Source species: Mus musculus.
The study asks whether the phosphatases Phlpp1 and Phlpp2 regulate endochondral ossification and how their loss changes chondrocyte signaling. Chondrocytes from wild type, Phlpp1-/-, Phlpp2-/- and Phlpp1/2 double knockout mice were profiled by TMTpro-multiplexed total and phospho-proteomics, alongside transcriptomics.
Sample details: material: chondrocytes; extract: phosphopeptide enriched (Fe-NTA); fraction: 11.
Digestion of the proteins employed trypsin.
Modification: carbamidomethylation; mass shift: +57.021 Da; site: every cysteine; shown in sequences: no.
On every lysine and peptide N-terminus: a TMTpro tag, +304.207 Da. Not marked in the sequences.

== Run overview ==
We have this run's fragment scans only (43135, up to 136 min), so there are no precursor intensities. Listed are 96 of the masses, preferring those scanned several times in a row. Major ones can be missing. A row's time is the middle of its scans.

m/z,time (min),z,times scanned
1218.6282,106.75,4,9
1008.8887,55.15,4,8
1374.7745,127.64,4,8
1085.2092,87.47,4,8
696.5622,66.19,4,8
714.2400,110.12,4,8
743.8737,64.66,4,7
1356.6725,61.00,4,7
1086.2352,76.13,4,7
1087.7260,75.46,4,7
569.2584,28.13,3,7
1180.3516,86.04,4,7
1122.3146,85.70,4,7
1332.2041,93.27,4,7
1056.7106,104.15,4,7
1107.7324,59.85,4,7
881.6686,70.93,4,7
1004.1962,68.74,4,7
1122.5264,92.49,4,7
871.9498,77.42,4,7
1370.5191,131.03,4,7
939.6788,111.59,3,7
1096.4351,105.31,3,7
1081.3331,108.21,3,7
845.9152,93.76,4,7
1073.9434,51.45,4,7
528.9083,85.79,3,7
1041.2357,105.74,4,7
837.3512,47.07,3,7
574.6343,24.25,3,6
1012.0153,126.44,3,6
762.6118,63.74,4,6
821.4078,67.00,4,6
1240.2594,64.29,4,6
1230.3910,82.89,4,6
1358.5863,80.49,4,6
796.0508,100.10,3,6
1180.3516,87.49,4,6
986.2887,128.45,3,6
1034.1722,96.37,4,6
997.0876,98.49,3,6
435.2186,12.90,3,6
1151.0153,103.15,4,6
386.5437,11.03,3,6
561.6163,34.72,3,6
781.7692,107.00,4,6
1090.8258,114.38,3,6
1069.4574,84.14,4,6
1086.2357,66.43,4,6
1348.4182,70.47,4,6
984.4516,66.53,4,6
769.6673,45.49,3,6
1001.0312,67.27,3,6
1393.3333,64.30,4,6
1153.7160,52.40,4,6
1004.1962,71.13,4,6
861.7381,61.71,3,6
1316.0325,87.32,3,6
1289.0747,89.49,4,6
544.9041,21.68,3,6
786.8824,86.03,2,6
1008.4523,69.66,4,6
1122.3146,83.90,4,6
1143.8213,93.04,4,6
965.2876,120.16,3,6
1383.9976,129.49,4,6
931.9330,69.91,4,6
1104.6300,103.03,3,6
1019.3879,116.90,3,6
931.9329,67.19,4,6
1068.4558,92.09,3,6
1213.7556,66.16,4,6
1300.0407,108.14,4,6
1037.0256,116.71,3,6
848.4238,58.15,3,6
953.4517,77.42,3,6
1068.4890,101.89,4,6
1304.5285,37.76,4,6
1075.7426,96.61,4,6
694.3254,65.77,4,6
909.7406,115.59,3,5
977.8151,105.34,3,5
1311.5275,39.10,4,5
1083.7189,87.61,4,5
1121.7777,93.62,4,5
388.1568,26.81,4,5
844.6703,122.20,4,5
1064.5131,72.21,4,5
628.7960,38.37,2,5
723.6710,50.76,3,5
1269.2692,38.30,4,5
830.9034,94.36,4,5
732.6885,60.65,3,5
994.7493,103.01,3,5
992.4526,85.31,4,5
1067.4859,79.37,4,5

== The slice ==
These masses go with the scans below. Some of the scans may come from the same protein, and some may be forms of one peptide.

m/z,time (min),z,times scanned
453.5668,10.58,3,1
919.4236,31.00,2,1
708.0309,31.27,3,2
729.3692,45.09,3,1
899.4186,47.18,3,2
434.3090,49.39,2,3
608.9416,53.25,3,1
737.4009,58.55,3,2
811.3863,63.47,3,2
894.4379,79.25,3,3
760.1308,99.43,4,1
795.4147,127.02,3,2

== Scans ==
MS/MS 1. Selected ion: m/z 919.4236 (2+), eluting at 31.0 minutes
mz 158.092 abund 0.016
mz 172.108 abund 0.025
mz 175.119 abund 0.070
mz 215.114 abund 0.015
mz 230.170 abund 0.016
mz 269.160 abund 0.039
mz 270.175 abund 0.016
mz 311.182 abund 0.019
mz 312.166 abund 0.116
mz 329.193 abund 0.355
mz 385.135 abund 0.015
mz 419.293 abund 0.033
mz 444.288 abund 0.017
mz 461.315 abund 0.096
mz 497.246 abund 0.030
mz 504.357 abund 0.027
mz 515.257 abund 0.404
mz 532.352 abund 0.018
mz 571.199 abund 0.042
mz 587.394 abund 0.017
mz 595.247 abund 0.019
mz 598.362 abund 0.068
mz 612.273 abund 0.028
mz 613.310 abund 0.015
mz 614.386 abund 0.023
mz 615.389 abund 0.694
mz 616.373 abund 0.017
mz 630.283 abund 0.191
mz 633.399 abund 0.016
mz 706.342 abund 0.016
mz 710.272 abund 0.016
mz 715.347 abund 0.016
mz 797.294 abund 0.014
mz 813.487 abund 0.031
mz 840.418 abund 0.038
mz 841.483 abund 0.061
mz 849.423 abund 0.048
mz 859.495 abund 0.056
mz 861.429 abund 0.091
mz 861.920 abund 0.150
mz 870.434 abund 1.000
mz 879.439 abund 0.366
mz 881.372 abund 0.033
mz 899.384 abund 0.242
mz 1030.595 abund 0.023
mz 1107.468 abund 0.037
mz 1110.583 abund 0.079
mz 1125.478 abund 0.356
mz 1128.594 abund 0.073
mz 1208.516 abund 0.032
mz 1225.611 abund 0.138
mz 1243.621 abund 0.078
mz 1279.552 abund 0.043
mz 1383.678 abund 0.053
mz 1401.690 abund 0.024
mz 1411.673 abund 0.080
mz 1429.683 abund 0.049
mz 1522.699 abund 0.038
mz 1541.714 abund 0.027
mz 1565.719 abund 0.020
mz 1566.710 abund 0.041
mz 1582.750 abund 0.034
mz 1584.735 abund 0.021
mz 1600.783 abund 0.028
What each peak is:
| m/z | ion |
|---|---|
| 175.119 | y1 +R |
| 329.193 | y3 +PG |
| 515.257 | y5 +GE |
| 630.283 | y6 +D |
| 899.384 | y9 +PGD |
| 1125.478 | y11 +PE |
| 461.315 | b1 +R |
| 532.352 | b2 +A |
| 158.092 | y1-NH3 |
| 215.114 | y2-NH3 |
| 311.182 | y3-H2O |
| 312.166 | y3-NH3 |
| 497.246 | y5-H2O |
| 612.273 | y6-H2O |
| 881.372 | y9-H2O |
| 1107.468 | y11-H2O |
| 1208.516 | y12-H3PO4 |
| 1279.552 | y13-H3PO4 |
| 615.389 | b3-H3PO4 |
| 841.483 | b5-H3PO4 |
| 1110.583 | b8-H3PO4 |
| 1225.611 | b9-H3PO4 |
| 613.310 | b9-H3PO4++ |
| 1411.673 | b11-H3PO4 |
| 706.342 | b11-H3PO4++ |
| 504.357 | a2 |
| 870.434 | p-H3PO4++ |
| 385.135 | int. PGDD |
| 571.199 | int. PGDDGE |
Call: RAT[Phospho]PEPGDDGEPGR (confidence 0.99)
From: Isoform 5 of Rho guanine nucleotide exchange factor 1 (Arhgef1, Q61210-5) (or a close relative)

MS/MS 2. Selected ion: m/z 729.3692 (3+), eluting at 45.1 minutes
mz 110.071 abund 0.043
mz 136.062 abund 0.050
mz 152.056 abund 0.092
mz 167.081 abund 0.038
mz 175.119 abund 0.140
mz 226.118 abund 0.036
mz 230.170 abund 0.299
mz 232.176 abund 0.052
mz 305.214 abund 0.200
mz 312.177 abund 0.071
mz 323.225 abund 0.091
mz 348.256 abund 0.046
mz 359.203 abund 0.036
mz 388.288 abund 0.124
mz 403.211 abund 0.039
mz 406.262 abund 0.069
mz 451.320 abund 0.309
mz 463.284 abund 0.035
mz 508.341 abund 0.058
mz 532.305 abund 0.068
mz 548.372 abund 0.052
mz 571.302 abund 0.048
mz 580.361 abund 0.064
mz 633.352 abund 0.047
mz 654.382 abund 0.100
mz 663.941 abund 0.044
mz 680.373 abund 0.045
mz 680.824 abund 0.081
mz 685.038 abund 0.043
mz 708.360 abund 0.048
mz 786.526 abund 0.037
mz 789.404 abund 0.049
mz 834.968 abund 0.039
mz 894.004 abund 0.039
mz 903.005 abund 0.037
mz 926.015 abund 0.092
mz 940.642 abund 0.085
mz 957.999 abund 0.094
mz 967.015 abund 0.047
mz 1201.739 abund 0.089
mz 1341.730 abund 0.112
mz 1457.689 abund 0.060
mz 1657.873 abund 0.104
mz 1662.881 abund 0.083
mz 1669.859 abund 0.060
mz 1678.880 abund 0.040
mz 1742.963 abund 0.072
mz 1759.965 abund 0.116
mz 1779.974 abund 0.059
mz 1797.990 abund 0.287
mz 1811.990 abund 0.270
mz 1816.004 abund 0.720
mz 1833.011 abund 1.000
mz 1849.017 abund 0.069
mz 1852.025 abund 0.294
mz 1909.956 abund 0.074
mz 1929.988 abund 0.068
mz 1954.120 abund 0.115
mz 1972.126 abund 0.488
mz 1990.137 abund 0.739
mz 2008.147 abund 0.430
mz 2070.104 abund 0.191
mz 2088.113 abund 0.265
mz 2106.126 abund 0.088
What each peak is:
| m/z | ion |
|---|---|
| 451.320 | y1 +K |
| 940.642 | y3 +GK |
| 1201.739 | y6 +SSS |
| 406.262 | b1 +T |
| 463.284 | b2 +G |
| 532.305 | b3-H3PO4 |
| 633.352 | b4-H3PO4 |
| 305.214 | cleaved tag |
Call: TGS[Phospho]TSS[Phospho]SSSGKK (confidence 0.35); else TGS[Phospho]TS[Phospho]SSSSGKK (confidence 0.25); else TGST[Phospho]SS[Phospho]SSSGKK (confidence 0.05); else TGSTS[Phospho]S[Phospho]SSSGKK (confidence 0.05); else something else (confidence 0.30)
The fragments leave the site open.
From: Echinoderm microtubule-associated protein-like 1 (Eml1, Q05BC3), if the peptide is right

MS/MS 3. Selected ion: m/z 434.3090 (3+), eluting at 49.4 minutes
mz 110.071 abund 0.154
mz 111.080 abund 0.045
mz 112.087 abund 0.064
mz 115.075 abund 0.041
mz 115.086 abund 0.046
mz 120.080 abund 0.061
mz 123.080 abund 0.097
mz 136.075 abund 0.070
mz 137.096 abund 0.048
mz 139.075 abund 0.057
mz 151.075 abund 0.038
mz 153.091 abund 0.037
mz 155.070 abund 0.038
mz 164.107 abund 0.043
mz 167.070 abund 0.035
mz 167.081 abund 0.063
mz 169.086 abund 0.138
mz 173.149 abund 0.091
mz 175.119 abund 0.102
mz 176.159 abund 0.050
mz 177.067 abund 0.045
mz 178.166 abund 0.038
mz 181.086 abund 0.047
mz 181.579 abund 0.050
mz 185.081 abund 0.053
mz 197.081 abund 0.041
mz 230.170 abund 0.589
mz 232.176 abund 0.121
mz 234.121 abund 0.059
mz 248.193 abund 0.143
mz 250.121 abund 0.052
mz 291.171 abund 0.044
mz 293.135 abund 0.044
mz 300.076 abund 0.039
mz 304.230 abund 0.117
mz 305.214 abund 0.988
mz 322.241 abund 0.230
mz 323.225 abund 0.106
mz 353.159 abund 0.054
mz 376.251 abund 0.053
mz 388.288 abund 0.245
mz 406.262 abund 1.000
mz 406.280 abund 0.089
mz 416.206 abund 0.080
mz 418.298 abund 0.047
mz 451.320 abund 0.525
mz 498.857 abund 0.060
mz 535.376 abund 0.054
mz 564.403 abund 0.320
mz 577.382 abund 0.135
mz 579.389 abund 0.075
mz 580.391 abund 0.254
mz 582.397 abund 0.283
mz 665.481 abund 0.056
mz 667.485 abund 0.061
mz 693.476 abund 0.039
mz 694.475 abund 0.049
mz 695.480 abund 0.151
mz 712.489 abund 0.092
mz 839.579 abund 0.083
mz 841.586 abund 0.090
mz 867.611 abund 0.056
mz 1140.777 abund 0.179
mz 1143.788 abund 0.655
What each peak is: none
Call: none found

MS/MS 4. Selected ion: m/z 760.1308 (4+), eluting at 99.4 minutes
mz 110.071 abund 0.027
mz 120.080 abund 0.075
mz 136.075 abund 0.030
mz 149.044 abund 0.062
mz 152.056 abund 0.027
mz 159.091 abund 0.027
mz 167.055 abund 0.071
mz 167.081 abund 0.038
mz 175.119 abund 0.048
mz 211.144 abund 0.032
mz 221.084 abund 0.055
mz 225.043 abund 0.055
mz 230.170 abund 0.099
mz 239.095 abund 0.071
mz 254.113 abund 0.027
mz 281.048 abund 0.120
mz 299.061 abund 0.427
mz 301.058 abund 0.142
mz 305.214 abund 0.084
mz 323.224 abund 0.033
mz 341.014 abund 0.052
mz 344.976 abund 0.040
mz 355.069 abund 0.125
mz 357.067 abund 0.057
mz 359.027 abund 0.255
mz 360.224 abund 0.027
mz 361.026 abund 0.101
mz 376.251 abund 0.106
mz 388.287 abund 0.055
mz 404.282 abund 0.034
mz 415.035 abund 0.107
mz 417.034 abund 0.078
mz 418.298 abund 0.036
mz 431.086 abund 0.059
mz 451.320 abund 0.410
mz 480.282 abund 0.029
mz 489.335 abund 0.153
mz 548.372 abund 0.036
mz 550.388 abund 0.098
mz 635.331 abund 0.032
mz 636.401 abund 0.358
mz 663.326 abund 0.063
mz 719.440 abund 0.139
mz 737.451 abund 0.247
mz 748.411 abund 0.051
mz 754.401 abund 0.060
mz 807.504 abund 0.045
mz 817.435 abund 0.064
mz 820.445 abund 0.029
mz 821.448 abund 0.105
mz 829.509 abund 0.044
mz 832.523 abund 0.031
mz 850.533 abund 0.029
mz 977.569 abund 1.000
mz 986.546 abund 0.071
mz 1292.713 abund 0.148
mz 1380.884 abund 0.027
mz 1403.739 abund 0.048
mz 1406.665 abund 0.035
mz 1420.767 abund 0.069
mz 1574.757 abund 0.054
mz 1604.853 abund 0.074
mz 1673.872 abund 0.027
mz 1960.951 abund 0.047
What each peak is:
| m/z | ion |
|---|---|
| 175.119 | y1 +R |
| 977.569 | y6 |
| 1292.713 | y9 +SLD |
| 1420.767 | y10 +Q |
| 754.401 | y11++ +S |
| 1604.853 | y12 +P |
| 376.251 | b1 +A |
| 489.335 | b2 +L |
| 636.401 | b3 +F |
| 737.451 | b4 +T |
| 850.533 | b5 +L |
| 480.282 | y6-H2O++ |
| 1403.739 | y10-NH3 |
| 1673.872 | y13-H3PO4 |
| 1960.951 | y16-H3PO4 |
| 719.440 | b4-H2O |
| 832.523 | b5-H2O |
| 120.080 | Imm-F |
| 305.214 | cleaved tag |
Call: ALFTLEDGDS[Phospho]PSQSLDPGESKR (confidence 0.99)
From: Ribosomal protein S6 kinase delta-1 (Rps6kc1, Q8BLK9)

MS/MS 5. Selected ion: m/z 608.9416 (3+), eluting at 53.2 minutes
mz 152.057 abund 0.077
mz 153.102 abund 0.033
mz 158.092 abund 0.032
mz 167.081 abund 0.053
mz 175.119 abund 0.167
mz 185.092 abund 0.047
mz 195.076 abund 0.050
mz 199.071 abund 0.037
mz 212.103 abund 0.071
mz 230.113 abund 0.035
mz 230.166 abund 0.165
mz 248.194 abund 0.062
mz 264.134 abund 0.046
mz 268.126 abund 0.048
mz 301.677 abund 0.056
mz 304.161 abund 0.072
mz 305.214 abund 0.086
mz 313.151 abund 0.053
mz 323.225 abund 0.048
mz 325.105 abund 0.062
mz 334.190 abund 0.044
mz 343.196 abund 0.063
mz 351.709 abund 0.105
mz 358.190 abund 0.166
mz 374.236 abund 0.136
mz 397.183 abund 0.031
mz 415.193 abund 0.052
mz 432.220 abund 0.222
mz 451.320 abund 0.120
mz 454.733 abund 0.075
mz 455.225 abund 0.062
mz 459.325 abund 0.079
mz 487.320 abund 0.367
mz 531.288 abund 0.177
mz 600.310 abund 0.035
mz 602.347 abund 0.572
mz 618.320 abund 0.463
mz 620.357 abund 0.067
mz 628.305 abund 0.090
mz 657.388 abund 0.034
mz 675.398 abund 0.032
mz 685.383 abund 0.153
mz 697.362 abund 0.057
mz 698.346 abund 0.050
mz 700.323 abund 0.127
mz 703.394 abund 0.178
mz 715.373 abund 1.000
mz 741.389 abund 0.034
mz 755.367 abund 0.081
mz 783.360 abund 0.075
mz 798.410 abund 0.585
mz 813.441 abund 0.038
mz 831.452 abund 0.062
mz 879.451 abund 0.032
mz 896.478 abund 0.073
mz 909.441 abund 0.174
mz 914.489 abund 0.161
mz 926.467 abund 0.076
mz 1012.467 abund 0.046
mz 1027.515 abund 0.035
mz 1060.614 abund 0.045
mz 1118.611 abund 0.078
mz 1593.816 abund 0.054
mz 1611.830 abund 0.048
What each peak is:
| m/z | ion |
|---|---|
| 175.119 | y1 +R |
| 304.161 | y2 +E |
| 432.220 | y3 +Q |
| 531.288 | y4 +V |
| 618.320 | y5 +S |
| 715.373 | y6 +P |
| 358.190 | y6++ |
| 700.323 | b3 +S[Phospho]ID |
| 158.092 | y1-NH3 |
| 415.193 | y3-NH3 |
| 600.310 | y5-H2O |
| 697.362 | y6-H2O |
| 698.346 | y6-NH3 |
| 798.410 | y7-H3PO4 |
| 926.467 | y8-H3PO4 |
| 1027.515 | y9-H3PO4 |
| 487.320 | b2-H3PO4 |
| 602.347 | b3-H3PO4 |
| 703.394 | b4-H3PO4 |
| 783.360 | b4-H2O |
| 831.452 | b5-H3PO4 |
| 1012.467 | b6-H3PO4 |
| 167.081 | int. PS-H2O |
| 185.092 | int. PS |
| 212.103 | int. TQ-H2O |
| 230.113 | int. TQ |
| 305.214 | cleaved tag |
Call: S[Phospho]IDTQT[Phospho]PSVQER (confidence 0.99)
From: Glucocorticoid-induced transcript 1 protein (Glcci1, Q8K3I9)

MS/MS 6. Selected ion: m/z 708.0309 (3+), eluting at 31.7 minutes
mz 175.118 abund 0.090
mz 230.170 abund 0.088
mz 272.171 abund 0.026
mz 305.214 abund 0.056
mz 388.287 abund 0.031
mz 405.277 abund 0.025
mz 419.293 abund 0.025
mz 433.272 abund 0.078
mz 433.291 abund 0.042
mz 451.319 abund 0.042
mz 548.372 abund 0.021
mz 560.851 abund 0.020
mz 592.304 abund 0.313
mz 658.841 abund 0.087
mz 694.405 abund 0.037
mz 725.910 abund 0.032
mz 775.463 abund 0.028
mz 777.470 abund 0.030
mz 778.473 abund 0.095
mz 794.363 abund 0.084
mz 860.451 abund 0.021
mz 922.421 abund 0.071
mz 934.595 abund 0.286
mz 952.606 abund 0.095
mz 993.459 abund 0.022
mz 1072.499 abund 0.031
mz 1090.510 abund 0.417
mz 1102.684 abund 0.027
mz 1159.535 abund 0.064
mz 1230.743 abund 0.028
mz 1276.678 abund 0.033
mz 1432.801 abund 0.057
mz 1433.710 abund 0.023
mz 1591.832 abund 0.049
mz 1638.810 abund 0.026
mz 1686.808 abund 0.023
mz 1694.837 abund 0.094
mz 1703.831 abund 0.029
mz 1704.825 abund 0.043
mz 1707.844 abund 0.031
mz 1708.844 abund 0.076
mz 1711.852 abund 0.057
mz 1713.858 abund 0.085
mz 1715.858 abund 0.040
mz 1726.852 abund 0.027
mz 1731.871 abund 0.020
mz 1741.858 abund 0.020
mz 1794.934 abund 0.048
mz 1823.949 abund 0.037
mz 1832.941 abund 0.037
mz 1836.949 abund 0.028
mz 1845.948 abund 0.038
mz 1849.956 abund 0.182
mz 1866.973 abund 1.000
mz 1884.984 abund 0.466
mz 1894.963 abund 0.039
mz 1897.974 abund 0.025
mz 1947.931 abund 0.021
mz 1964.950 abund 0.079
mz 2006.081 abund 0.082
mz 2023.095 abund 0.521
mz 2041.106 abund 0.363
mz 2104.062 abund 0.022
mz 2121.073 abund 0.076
What each peak is:
| m/z | ion |
|---|---|
| 175.118 | y1 +R |
| 592.304 | y5 |
| 794.363 | y7 +SD |
| 922.421 | y8 +Q |
| 993.459 | y9 +A |
| 1090.510 | y10 +P |
| 433.272 | b1 +Q |
| 433.291 | b2++ +K |
| 1072.499 | y10-H2O |
| 1159.535 | y11-H3PO4 |
| 1591.832 | y12-H3PO4 |
| 934.595 | b3-H3PO4 |
| 1102.684 | b5-H3PO4 |
| 1230.743 | b6-H3PO4 |
| 1432.801 | b8-H3PO4 |
| 405.277 | a1 |
| 305.214 | cleaved tag |
Call: QKS[Phospho]PAQSDSTTQR (confidence 0.99)
From: AF4/FMR2 family member 4 (Aff4, Q9ESC8)

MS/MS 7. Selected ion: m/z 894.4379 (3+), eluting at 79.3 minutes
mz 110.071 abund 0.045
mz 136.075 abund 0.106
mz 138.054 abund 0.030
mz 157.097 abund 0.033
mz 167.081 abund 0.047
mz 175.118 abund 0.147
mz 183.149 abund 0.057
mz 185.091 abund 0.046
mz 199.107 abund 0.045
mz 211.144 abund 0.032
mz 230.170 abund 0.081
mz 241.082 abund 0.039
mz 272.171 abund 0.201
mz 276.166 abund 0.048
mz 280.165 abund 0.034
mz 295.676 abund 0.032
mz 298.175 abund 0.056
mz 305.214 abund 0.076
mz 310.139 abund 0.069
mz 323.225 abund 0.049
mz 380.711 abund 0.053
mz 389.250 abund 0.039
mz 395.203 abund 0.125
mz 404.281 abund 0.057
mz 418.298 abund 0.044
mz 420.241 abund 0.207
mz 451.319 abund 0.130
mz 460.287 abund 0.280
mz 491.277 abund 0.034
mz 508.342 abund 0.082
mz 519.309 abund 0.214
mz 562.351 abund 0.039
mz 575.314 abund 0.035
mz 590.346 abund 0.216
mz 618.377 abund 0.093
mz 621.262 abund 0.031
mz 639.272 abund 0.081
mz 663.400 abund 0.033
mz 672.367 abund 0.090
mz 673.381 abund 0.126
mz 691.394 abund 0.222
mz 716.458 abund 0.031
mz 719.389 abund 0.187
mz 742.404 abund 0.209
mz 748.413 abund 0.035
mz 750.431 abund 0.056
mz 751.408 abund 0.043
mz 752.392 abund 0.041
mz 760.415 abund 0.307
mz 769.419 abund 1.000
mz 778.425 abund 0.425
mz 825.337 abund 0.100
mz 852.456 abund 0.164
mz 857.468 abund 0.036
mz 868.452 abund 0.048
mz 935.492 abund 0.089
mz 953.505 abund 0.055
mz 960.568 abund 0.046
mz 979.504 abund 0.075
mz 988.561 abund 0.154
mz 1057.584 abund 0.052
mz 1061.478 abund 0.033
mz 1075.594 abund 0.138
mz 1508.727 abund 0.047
What each peak is:
| m/z | ion |
|---|---|
| 175.118 | y1 +R |
| 276.166 | y2 +T |
| 389.250 | y3 +L |
| 460.287 | y4 +A |
| 575.314 | y5 +D |
| 672.367 | y6 +P |
| 769.419 | y7 +P |
| 420.241 | b1 +D |
| 519.309 | b2 +V |
| 590.346 | b3 +A |
| 691.394 | b4 +T |
| 778.425 | b5 +S |
| 988.561 | b7 +PI |
| 1075.594 | b8 +S |
| 751.408 | y7-H2O |
| 752.392 | y7-NH3 |
| 852.456 | y8-H3PO4 |
| 953.505 | y9-H3PO4 |
| 1508.727 | y14-H3PO4 |
| 673.381 | b4-H2O |
| 760.415 | b5-H2O |
| 857.468 | b6-H2O |
| 1057.584 | b8-H2O |
| 562.351 | a3 |
| 663.400 | a4 |
| 750.431 | a5 |
| 960.568 | a7 |
| 157.097 | int. SP-CO |
| 167.081 | int. SP-H2O |
| 183.149 | int. PI-CO |
| 185.091 | int. SP |
| 199.107 | int. PT |
| 211.144 | int. PI |
| 280.165 | int. SPI-H2O |
| 298.175 | int. SPI |
| 310.139 | int. PPD |
| 305.214 | cleaved tag |
Call: DVATSPISPTENNTT[Phospho]PPDALTR (confidence 0.95)
From: Serine/threonine-protein kinase PAK 1 (Pak1, O88643)

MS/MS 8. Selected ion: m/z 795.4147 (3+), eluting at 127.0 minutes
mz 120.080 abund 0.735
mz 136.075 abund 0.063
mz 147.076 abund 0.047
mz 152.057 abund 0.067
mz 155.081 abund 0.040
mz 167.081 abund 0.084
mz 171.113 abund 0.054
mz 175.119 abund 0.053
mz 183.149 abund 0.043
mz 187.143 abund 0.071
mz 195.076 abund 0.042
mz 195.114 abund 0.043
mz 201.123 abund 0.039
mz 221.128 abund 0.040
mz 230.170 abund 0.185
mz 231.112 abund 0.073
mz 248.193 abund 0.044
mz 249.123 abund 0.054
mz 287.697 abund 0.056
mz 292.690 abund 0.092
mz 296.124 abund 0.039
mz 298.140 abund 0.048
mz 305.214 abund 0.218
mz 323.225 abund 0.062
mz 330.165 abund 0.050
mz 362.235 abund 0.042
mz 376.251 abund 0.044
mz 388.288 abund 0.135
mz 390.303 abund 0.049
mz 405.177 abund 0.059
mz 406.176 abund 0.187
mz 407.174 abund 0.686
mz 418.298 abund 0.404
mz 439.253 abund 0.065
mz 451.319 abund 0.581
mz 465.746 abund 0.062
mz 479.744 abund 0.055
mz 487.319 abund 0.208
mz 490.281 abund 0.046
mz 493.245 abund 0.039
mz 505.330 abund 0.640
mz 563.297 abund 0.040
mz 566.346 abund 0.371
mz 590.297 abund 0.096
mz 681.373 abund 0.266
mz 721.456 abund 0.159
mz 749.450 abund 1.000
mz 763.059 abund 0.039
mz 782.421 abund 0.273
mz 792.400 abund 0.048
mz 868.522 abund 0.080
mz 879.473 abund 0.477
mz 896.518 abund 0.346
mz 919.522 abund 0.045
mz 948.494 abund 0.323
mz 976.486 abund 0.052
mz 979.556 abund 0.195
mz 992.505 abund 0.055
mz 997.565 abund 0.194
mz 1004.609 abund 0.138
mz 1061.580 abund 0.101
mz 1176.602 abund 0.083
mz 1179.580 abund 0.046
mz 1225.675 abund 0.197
What each peak is:
| m/z | ion |
|---|---|
| 451.319 | y1 +K |
| 566.346 | y2 +D |
| 681.373 | y3 +D |
| 782.421 | y4 +T |
| 879.473 | y5 +P |
| 418.298 | b1 +L |
| 505.330 | b2 +S |
| 749.450 | b4 +PF |
| 896.518 | b5 +F |
| 997.565 | b6 +T |
| 1225.675 | b8 +LD |
| 948.494 | y6-H3PO4 |
| 1061.580 | y7-H3PO4 |
| 1176.602 | y8-H3PO4 |
| 487.319 | b2-H2O |
| 979.556 | b6-H2O |
| 390.303 | a1 |
| 721.456 | a4 |
| 868.522 | a5 |
| 221.128 | int. FT-CO |
| 231.112 | int. FT-H2O |
| 249.123 | int. FT |
| 330.165 | int. TLD |
| 493.245 | int. PFFT |
| 120.080 | Imm-F |
| 305.214 | cleaved tag |
Call: LSPFFTLDLS[Phospho]PTDDK (confidence 0.99)
From: Rho GTPase-activating protein 32 (Arhgap32, Q811P8)

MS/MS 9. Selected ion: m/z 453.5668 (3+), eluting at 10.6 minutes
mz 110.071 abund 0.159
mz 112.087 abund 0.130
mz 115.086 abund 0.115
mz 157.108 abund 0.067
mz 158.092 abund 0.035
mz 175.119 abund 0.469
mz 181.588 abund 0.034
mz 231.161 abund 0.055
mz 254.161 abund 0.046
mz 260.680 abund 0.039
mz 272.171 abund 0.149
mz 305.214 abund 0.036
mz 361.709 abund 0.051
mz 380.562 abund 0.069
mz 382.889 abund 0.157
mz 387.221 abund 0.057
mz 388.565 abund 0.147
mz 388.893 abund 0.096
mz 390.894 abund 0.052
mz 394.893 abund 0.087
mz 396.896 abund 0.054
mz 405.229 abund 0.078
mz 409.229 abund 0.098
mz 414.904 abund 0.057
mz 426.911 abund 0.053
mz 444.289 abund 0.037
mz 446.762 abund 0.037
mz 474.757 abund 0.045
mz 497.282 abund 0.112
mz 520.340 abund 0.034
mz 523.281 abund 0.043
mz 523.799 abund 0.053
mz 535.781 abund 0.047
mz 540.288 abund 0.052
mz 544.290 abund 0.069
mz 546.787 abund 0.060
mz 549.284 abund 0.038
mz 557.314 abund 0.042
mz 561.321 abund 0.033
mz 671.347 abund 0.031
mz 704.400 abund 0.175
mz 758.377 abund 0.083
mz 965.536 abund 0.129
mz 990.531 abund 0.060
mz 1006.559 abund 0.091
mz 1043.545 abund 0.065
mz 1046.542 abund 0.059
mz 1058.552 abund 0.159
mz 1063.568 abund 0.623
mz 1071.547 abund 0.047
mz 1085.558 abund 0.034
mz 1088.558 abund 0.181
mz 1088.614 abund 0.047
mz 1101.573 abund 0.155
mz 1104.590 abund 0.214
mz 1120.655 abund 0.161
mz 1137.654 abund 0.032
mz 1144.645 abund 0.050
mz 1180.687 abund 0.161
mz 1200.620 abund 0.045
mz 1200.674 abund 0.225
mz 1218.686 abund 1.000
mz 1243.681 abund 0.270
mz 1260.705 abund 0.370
What each peak is:
| m/z | ion |
|---|---|
| 175.119 | y1 +R |
| 557.314 | y4 +PER |
| 231.161 | b1++ +R |
| 157.108 | y1-H2O |
| 158.092 | y1-NH3 |
| 540.288 | y4-NH3 |
| 704.400 | b4-H3PO4 |
| 112.087 | Imm-R-NH3 |
| 305.214 | cleaved tag |
Call: RSSS[Phospho]PERR (confidence 0.50); else RS[Phospho]SSPERR (confidence 0.30); else RSS[Phospho]SPERR (confidence 0.10)
The fragments leave the site open.
From: Glucocorticoid-induced transcript 1 protein (Glcci1, Q8K3I9)

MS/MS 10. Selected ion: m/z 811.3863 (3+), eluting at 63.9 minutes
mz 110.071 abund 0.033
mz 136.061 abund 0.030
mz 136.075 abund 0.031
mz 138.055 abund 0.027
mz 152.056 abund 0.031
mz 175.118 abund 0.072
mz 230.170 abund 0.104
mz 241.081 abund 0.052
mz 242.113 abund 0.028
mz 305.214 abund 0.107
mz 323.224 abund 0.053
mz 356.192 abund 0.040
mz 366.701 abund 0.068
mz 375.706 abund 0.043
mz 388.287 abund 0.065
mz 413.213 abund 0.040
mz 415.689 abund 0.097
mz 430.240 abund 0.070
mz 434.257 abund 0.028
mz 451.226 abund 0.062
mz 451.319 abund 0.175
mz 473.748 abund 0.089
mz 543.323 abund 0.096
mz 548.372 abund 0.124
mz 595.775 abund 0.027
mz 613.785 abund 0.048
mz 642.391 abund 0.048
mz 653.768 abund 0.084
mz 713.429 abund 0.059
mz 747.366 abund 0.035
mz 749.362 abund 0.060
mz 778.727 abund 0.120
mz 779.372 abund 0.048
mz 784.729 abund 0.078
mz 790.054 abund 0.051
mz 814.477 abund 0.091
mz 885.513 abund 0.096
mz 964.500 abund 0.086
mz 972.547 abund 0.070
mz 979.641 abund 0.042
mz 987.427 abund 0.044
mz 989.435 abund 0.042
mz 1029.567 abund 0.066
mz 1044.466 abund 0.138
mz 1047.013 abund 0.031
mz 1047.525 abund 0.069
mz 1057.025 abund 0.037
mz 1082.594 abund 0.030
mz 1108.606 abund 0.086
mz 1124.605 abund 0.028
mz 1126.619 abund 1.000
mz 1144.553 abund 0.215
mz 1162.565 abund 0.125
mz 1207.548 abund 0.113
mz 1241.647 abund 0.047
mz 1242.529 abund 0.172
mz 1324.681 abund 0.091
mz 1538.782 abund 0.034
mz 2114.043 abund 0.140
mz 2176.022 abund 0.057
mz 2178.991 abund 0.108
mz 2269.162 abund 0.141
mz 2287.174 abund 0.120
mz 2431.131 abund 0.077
What each peak is:
| m/z | ion |
|---|---|
| 175.118 | y1 +R |
| 430.240 | y4 +GPT |
| 543.323 | y5 +L |
| 642.391 | y6 +V |
| 713.429 | y7 +A |
| 814.477 | y8 +T |
| 885.513 | y9 +A |
| 972.547 | y10 +S |
| 1029.567 | y11 +G |
| 1126.619 | y12 +P |
| 1241.647 | y13 +D |
| 415.689 | b4++ |
| 1044.466 | b6 +VD |
| 653.768 | b8++ +M[Oxidation]D |
| 356.192 | y3-NH3 |
| 413.213 | y4-NH3 |
| 434.257 | y9-H2O++ |
| 1108.606 | y12-H2O |
| 1324.681 | y14-CH4SO |
| 1538.782 | y16-CH4SO |
| 366.701 | b4-H3PO4++ |
| 473.748 | b6-H3PO4++ |
| 1242.529 | b8-CH4SO |
| 778.727 | p-H3PO4+++ |
| 790.054 | p-CH4SO+++ |
| 242.113 | int. PGS |
| 305.214 | cleaved tag |
Call: S[Phospho]RSDVDM[Oxidation]DPGSATAVLGPTR (confidence 0.55); else SRS[Phospho]DVDM[Oxidation]DPGSATAVLGPTR (confidence 0.40)
The fragments leave the site open.
From: Isoform 5 of Rho guanine nucleotide exchange factor 1 (Arhgef1, Q61210-5) (or a close relative)

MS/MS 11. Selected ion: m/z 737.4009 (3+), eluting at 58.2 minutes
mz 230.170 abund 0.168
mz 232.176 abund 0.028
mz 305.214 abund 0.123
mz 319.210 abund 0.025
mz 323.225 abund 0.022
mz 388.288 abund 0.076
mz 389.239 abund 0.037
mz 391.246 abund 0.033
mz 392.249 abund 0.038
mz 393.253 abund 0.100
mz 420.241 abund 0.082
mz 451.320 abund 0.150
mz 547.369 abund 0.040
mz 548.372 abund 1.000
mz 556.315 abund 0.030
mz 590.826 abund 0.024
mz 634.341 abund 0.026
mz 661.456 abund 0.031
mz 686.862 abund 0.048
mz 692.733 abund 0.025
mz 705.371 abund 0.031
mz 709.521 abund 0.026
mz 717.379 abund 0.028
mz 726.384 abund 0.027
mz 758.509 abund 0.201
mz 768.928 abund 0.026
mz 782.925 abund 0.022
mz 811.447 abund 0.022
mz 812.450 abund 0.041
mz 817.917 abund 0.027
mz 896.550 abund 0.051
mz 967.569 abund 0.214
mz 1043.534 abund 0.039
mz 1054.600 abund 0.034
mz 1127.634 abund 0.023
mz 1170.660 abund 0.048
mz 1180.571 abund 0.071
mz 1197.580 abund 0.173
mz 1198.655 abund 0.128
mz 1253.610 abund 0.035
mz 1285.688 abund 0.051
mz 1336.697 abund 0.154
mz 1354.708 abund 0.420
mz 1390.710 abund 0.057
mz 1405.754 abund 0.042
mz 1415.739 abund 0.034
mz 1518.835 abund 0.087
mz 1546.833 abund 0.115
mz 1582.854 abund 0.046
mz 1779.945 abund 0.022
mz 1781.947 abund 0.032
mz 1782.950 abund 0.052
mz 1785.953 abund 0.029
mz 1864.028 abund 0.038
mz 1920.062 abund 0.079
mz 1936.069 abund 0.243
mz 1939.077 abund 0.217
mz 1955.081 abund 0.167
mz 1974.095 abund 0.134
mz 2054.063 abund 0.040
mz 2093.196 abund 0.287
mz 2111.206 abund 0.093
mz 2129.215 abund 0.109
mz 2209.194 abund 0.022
What each peak is:
| m/z | ion |
|---|---|
| 451.320 | y1 +K |
| 548.372 | y2 +P |
| 661.456 | y3 +L |
| 758.509 | y4 +P |
| 420.241 | b1 +D |
| 967.569 | b3 +KD |
| 1054.600 | b4 +S |
| 556.315 | b5++ +G |
| 1198.655 | b6 +S |
| 1285.688 | b7 +S |
| 590.826 | b6-H2O++ |
| 634.341 | b7-H2O++ |
| 1354.708 | b8-H3PO4 |
| 726.384 | b9-H3PO4++ |
| 782.925 | b10-H3PO4++ |
| 392.249 | a1 |
| 1170.660 | a6 |
| 305.214 | cleaved tag |
Call: DKDSGSSS[Phospho]PLPK (confidence 0.80); else DKDSGS[Phospho]SSPLPK (confidence 0.10); else DKDSGSS[Phospho]SPLPK (confidence 0.10)
The fragments leave the site open.
From: Glucocorticoid-induced transcript 1 protein (Glcci1, Q8K3I9)

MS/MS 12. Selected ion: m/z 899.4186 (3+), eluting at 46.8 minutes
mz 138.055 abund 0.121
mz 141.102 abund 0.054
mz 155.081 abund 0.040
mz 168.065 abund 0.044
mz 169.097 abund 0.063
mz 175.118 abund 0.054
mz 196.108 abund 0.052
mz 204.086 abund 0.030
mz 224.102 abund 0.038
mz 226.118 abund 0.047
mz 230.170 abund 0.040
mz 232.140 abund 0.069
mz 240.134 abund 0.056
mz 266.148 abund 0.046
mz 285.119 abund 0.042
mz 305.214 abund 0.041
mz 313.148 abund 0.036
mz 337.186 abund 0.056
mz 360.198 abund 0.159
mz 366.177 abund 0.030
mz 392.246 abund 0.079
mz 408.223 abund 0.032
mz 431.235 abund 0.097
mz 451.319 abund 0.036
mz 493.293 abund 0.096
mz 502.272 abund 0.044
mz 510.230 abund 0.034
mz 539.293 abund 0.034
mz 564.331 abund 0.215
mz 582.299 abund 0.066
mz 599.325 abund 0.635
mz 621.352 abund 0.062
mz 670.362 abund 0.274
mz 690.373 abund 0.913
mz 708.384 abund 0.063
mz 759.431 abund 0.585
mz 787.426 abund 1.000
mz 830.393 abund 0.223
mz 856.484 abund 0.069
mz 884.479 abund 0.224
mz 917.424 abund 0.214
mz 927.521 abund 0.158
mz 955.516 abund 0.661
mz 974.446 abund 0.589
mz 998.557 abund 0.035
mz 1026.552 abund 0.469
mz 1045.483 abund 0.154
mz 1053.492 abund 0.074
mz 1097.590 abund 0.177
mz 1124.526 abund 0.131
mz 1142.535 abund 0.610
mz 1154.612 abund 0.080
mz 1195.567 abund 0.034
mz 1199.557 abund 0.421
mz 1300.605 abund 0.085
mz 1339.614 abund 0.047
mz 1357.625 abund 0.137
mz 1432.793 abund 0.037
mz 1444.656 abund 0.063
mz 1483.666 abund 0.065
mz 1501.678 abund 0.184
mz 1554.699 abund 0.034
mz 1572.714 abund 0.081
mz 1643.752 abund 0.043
What each peak is:
| m/z | ion |
|---|---|
| 175.118 | y1 +R |
| 232.140 | y2 +G |
| 360.198 | y4 +GA |
| 431.235 | y5 +A |
| 502.272 | y6 +A |
| 599.325 | y7 +P |
| 670.362 | y8 +A |
| 830.393 | y9 +C |
| 917.424 | y10 +S |
| 974.446 | y11 +G |
| 1045.483 | y12 +A |
| 1142.535 | y13 +P |
| 1199.557 | y14 +G |
| 1300.605 | y15 +T |
| 1357.625 | y16 +G |
| 1444.656 | y17 +S |
| 1501.678 | y18 +G |
| 1572.714 | y19 +A |
| 1643.752 | y20 +A |
| 392.246 | b1 +S |
| 493.293 | b2 +T |
| 564.331 | b3 +A |
| 621.352 | b4 +G |
| 1053.492 | b8 |
| 1124.526 | b9 +A |
| 1195.567 | b10 +A |
| 1339.614 | b12 +GS |
| 1554.699 | b15 +GTG |
| 582.299 | y7-NH3 |
| 1483.666 | y18-H2O |
| 690.373 | b5-H3PO4 |
| 787.426 | b6-H3PO4 |
| 884.479 | b7-H3PO4 |
| 955.516 | b8-H3PO4 |
| 1026.552 | b9-H3PO4 |
| 1097.590 | b10-H3PO4 |
| 1154.612 | b11-H3PO4 |
| 141.102 | int. PA-CO |
| 155.081 | int. GP |
| 169.097 | int. PA |
| 226.118 | int. GPA |
| 240.134 | int. PAA |
| 266.148 | int. PPA |
| 313.148 | int. GTGP |
| 337.186 | int. PPAA |
| 408.223 | int. PPAAA |
| 305.214 | cleaved tag |
Call: STAGS[Phospho]PPAAAGSGTGPAGSCAPAAGAGR (confidence 0.99)
From: Glucocorticoid-induced transcript 1 protein (Glcci1, Q8K3I9)

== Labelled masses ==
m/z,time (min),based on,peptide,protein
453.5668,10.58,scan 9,RSSS[Phospho]PERR (site uncertain),Glcci1
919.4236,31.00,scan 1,RAT[Phospho]PEPGDDGEPGR,Arhgef1 (or a close relative)
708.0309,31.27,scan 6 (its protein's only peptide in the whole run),QKS[Phospho]PAQSDSTTQR,Aff4 (rests on one peptide)
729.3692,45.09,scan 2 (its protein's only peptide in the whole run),TGS[Phospho]TSS[Phospho]SSSGKK (only a guess),"Eml1, if the peptide is right (rests on one peptide)"
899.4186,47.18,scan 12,STAGS[Phospho]PPAAAGSGTGPAGSCAPAAGAGR,Glcci1
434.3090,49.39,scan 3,unknown,-
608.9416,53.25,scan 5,S[Phospho]IDTQT[Phospho]PSVQER,Glcci1
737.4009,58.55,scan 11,DKDSGSSS[Phospho]PLPK (site uncertain),Glcci1
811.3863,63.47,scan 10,S[Phospho]RSDVDM[Oxidation]DPGSATAVLGPTR (site uncertain),Arhgef1 (or a close relative)
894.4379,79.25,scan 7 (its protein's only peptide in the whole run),DVATSPISPTENNTT[Phospho]PPDALTR,Pak1 (rests on one peptide)
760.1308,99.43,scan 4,ALFTLEDGDS[Phospho]PSQSLDPGESKR,Rps6kc1
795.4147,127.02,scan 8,LSPFFTLDLS[Phospho]PTDDK,Arhgap32

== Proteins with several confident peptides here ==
- Scans 1 and 10: 2 peptides of Isoform 5 of Rho guanine nucleotide exchange factor 1 (Arhgef1, Q61210-5). These scans cover residues 410-443 of its 979 residues. Each could also come from a close relative.
- Scans 5, 9, 11 and 12: 4 peptides of Glucocorticoid-induced transcript 1 protein (Glcci1, Q8K3I9). These scans cover residues 22-49, 128-135, 335-346 and 381-392 of its 537 residues.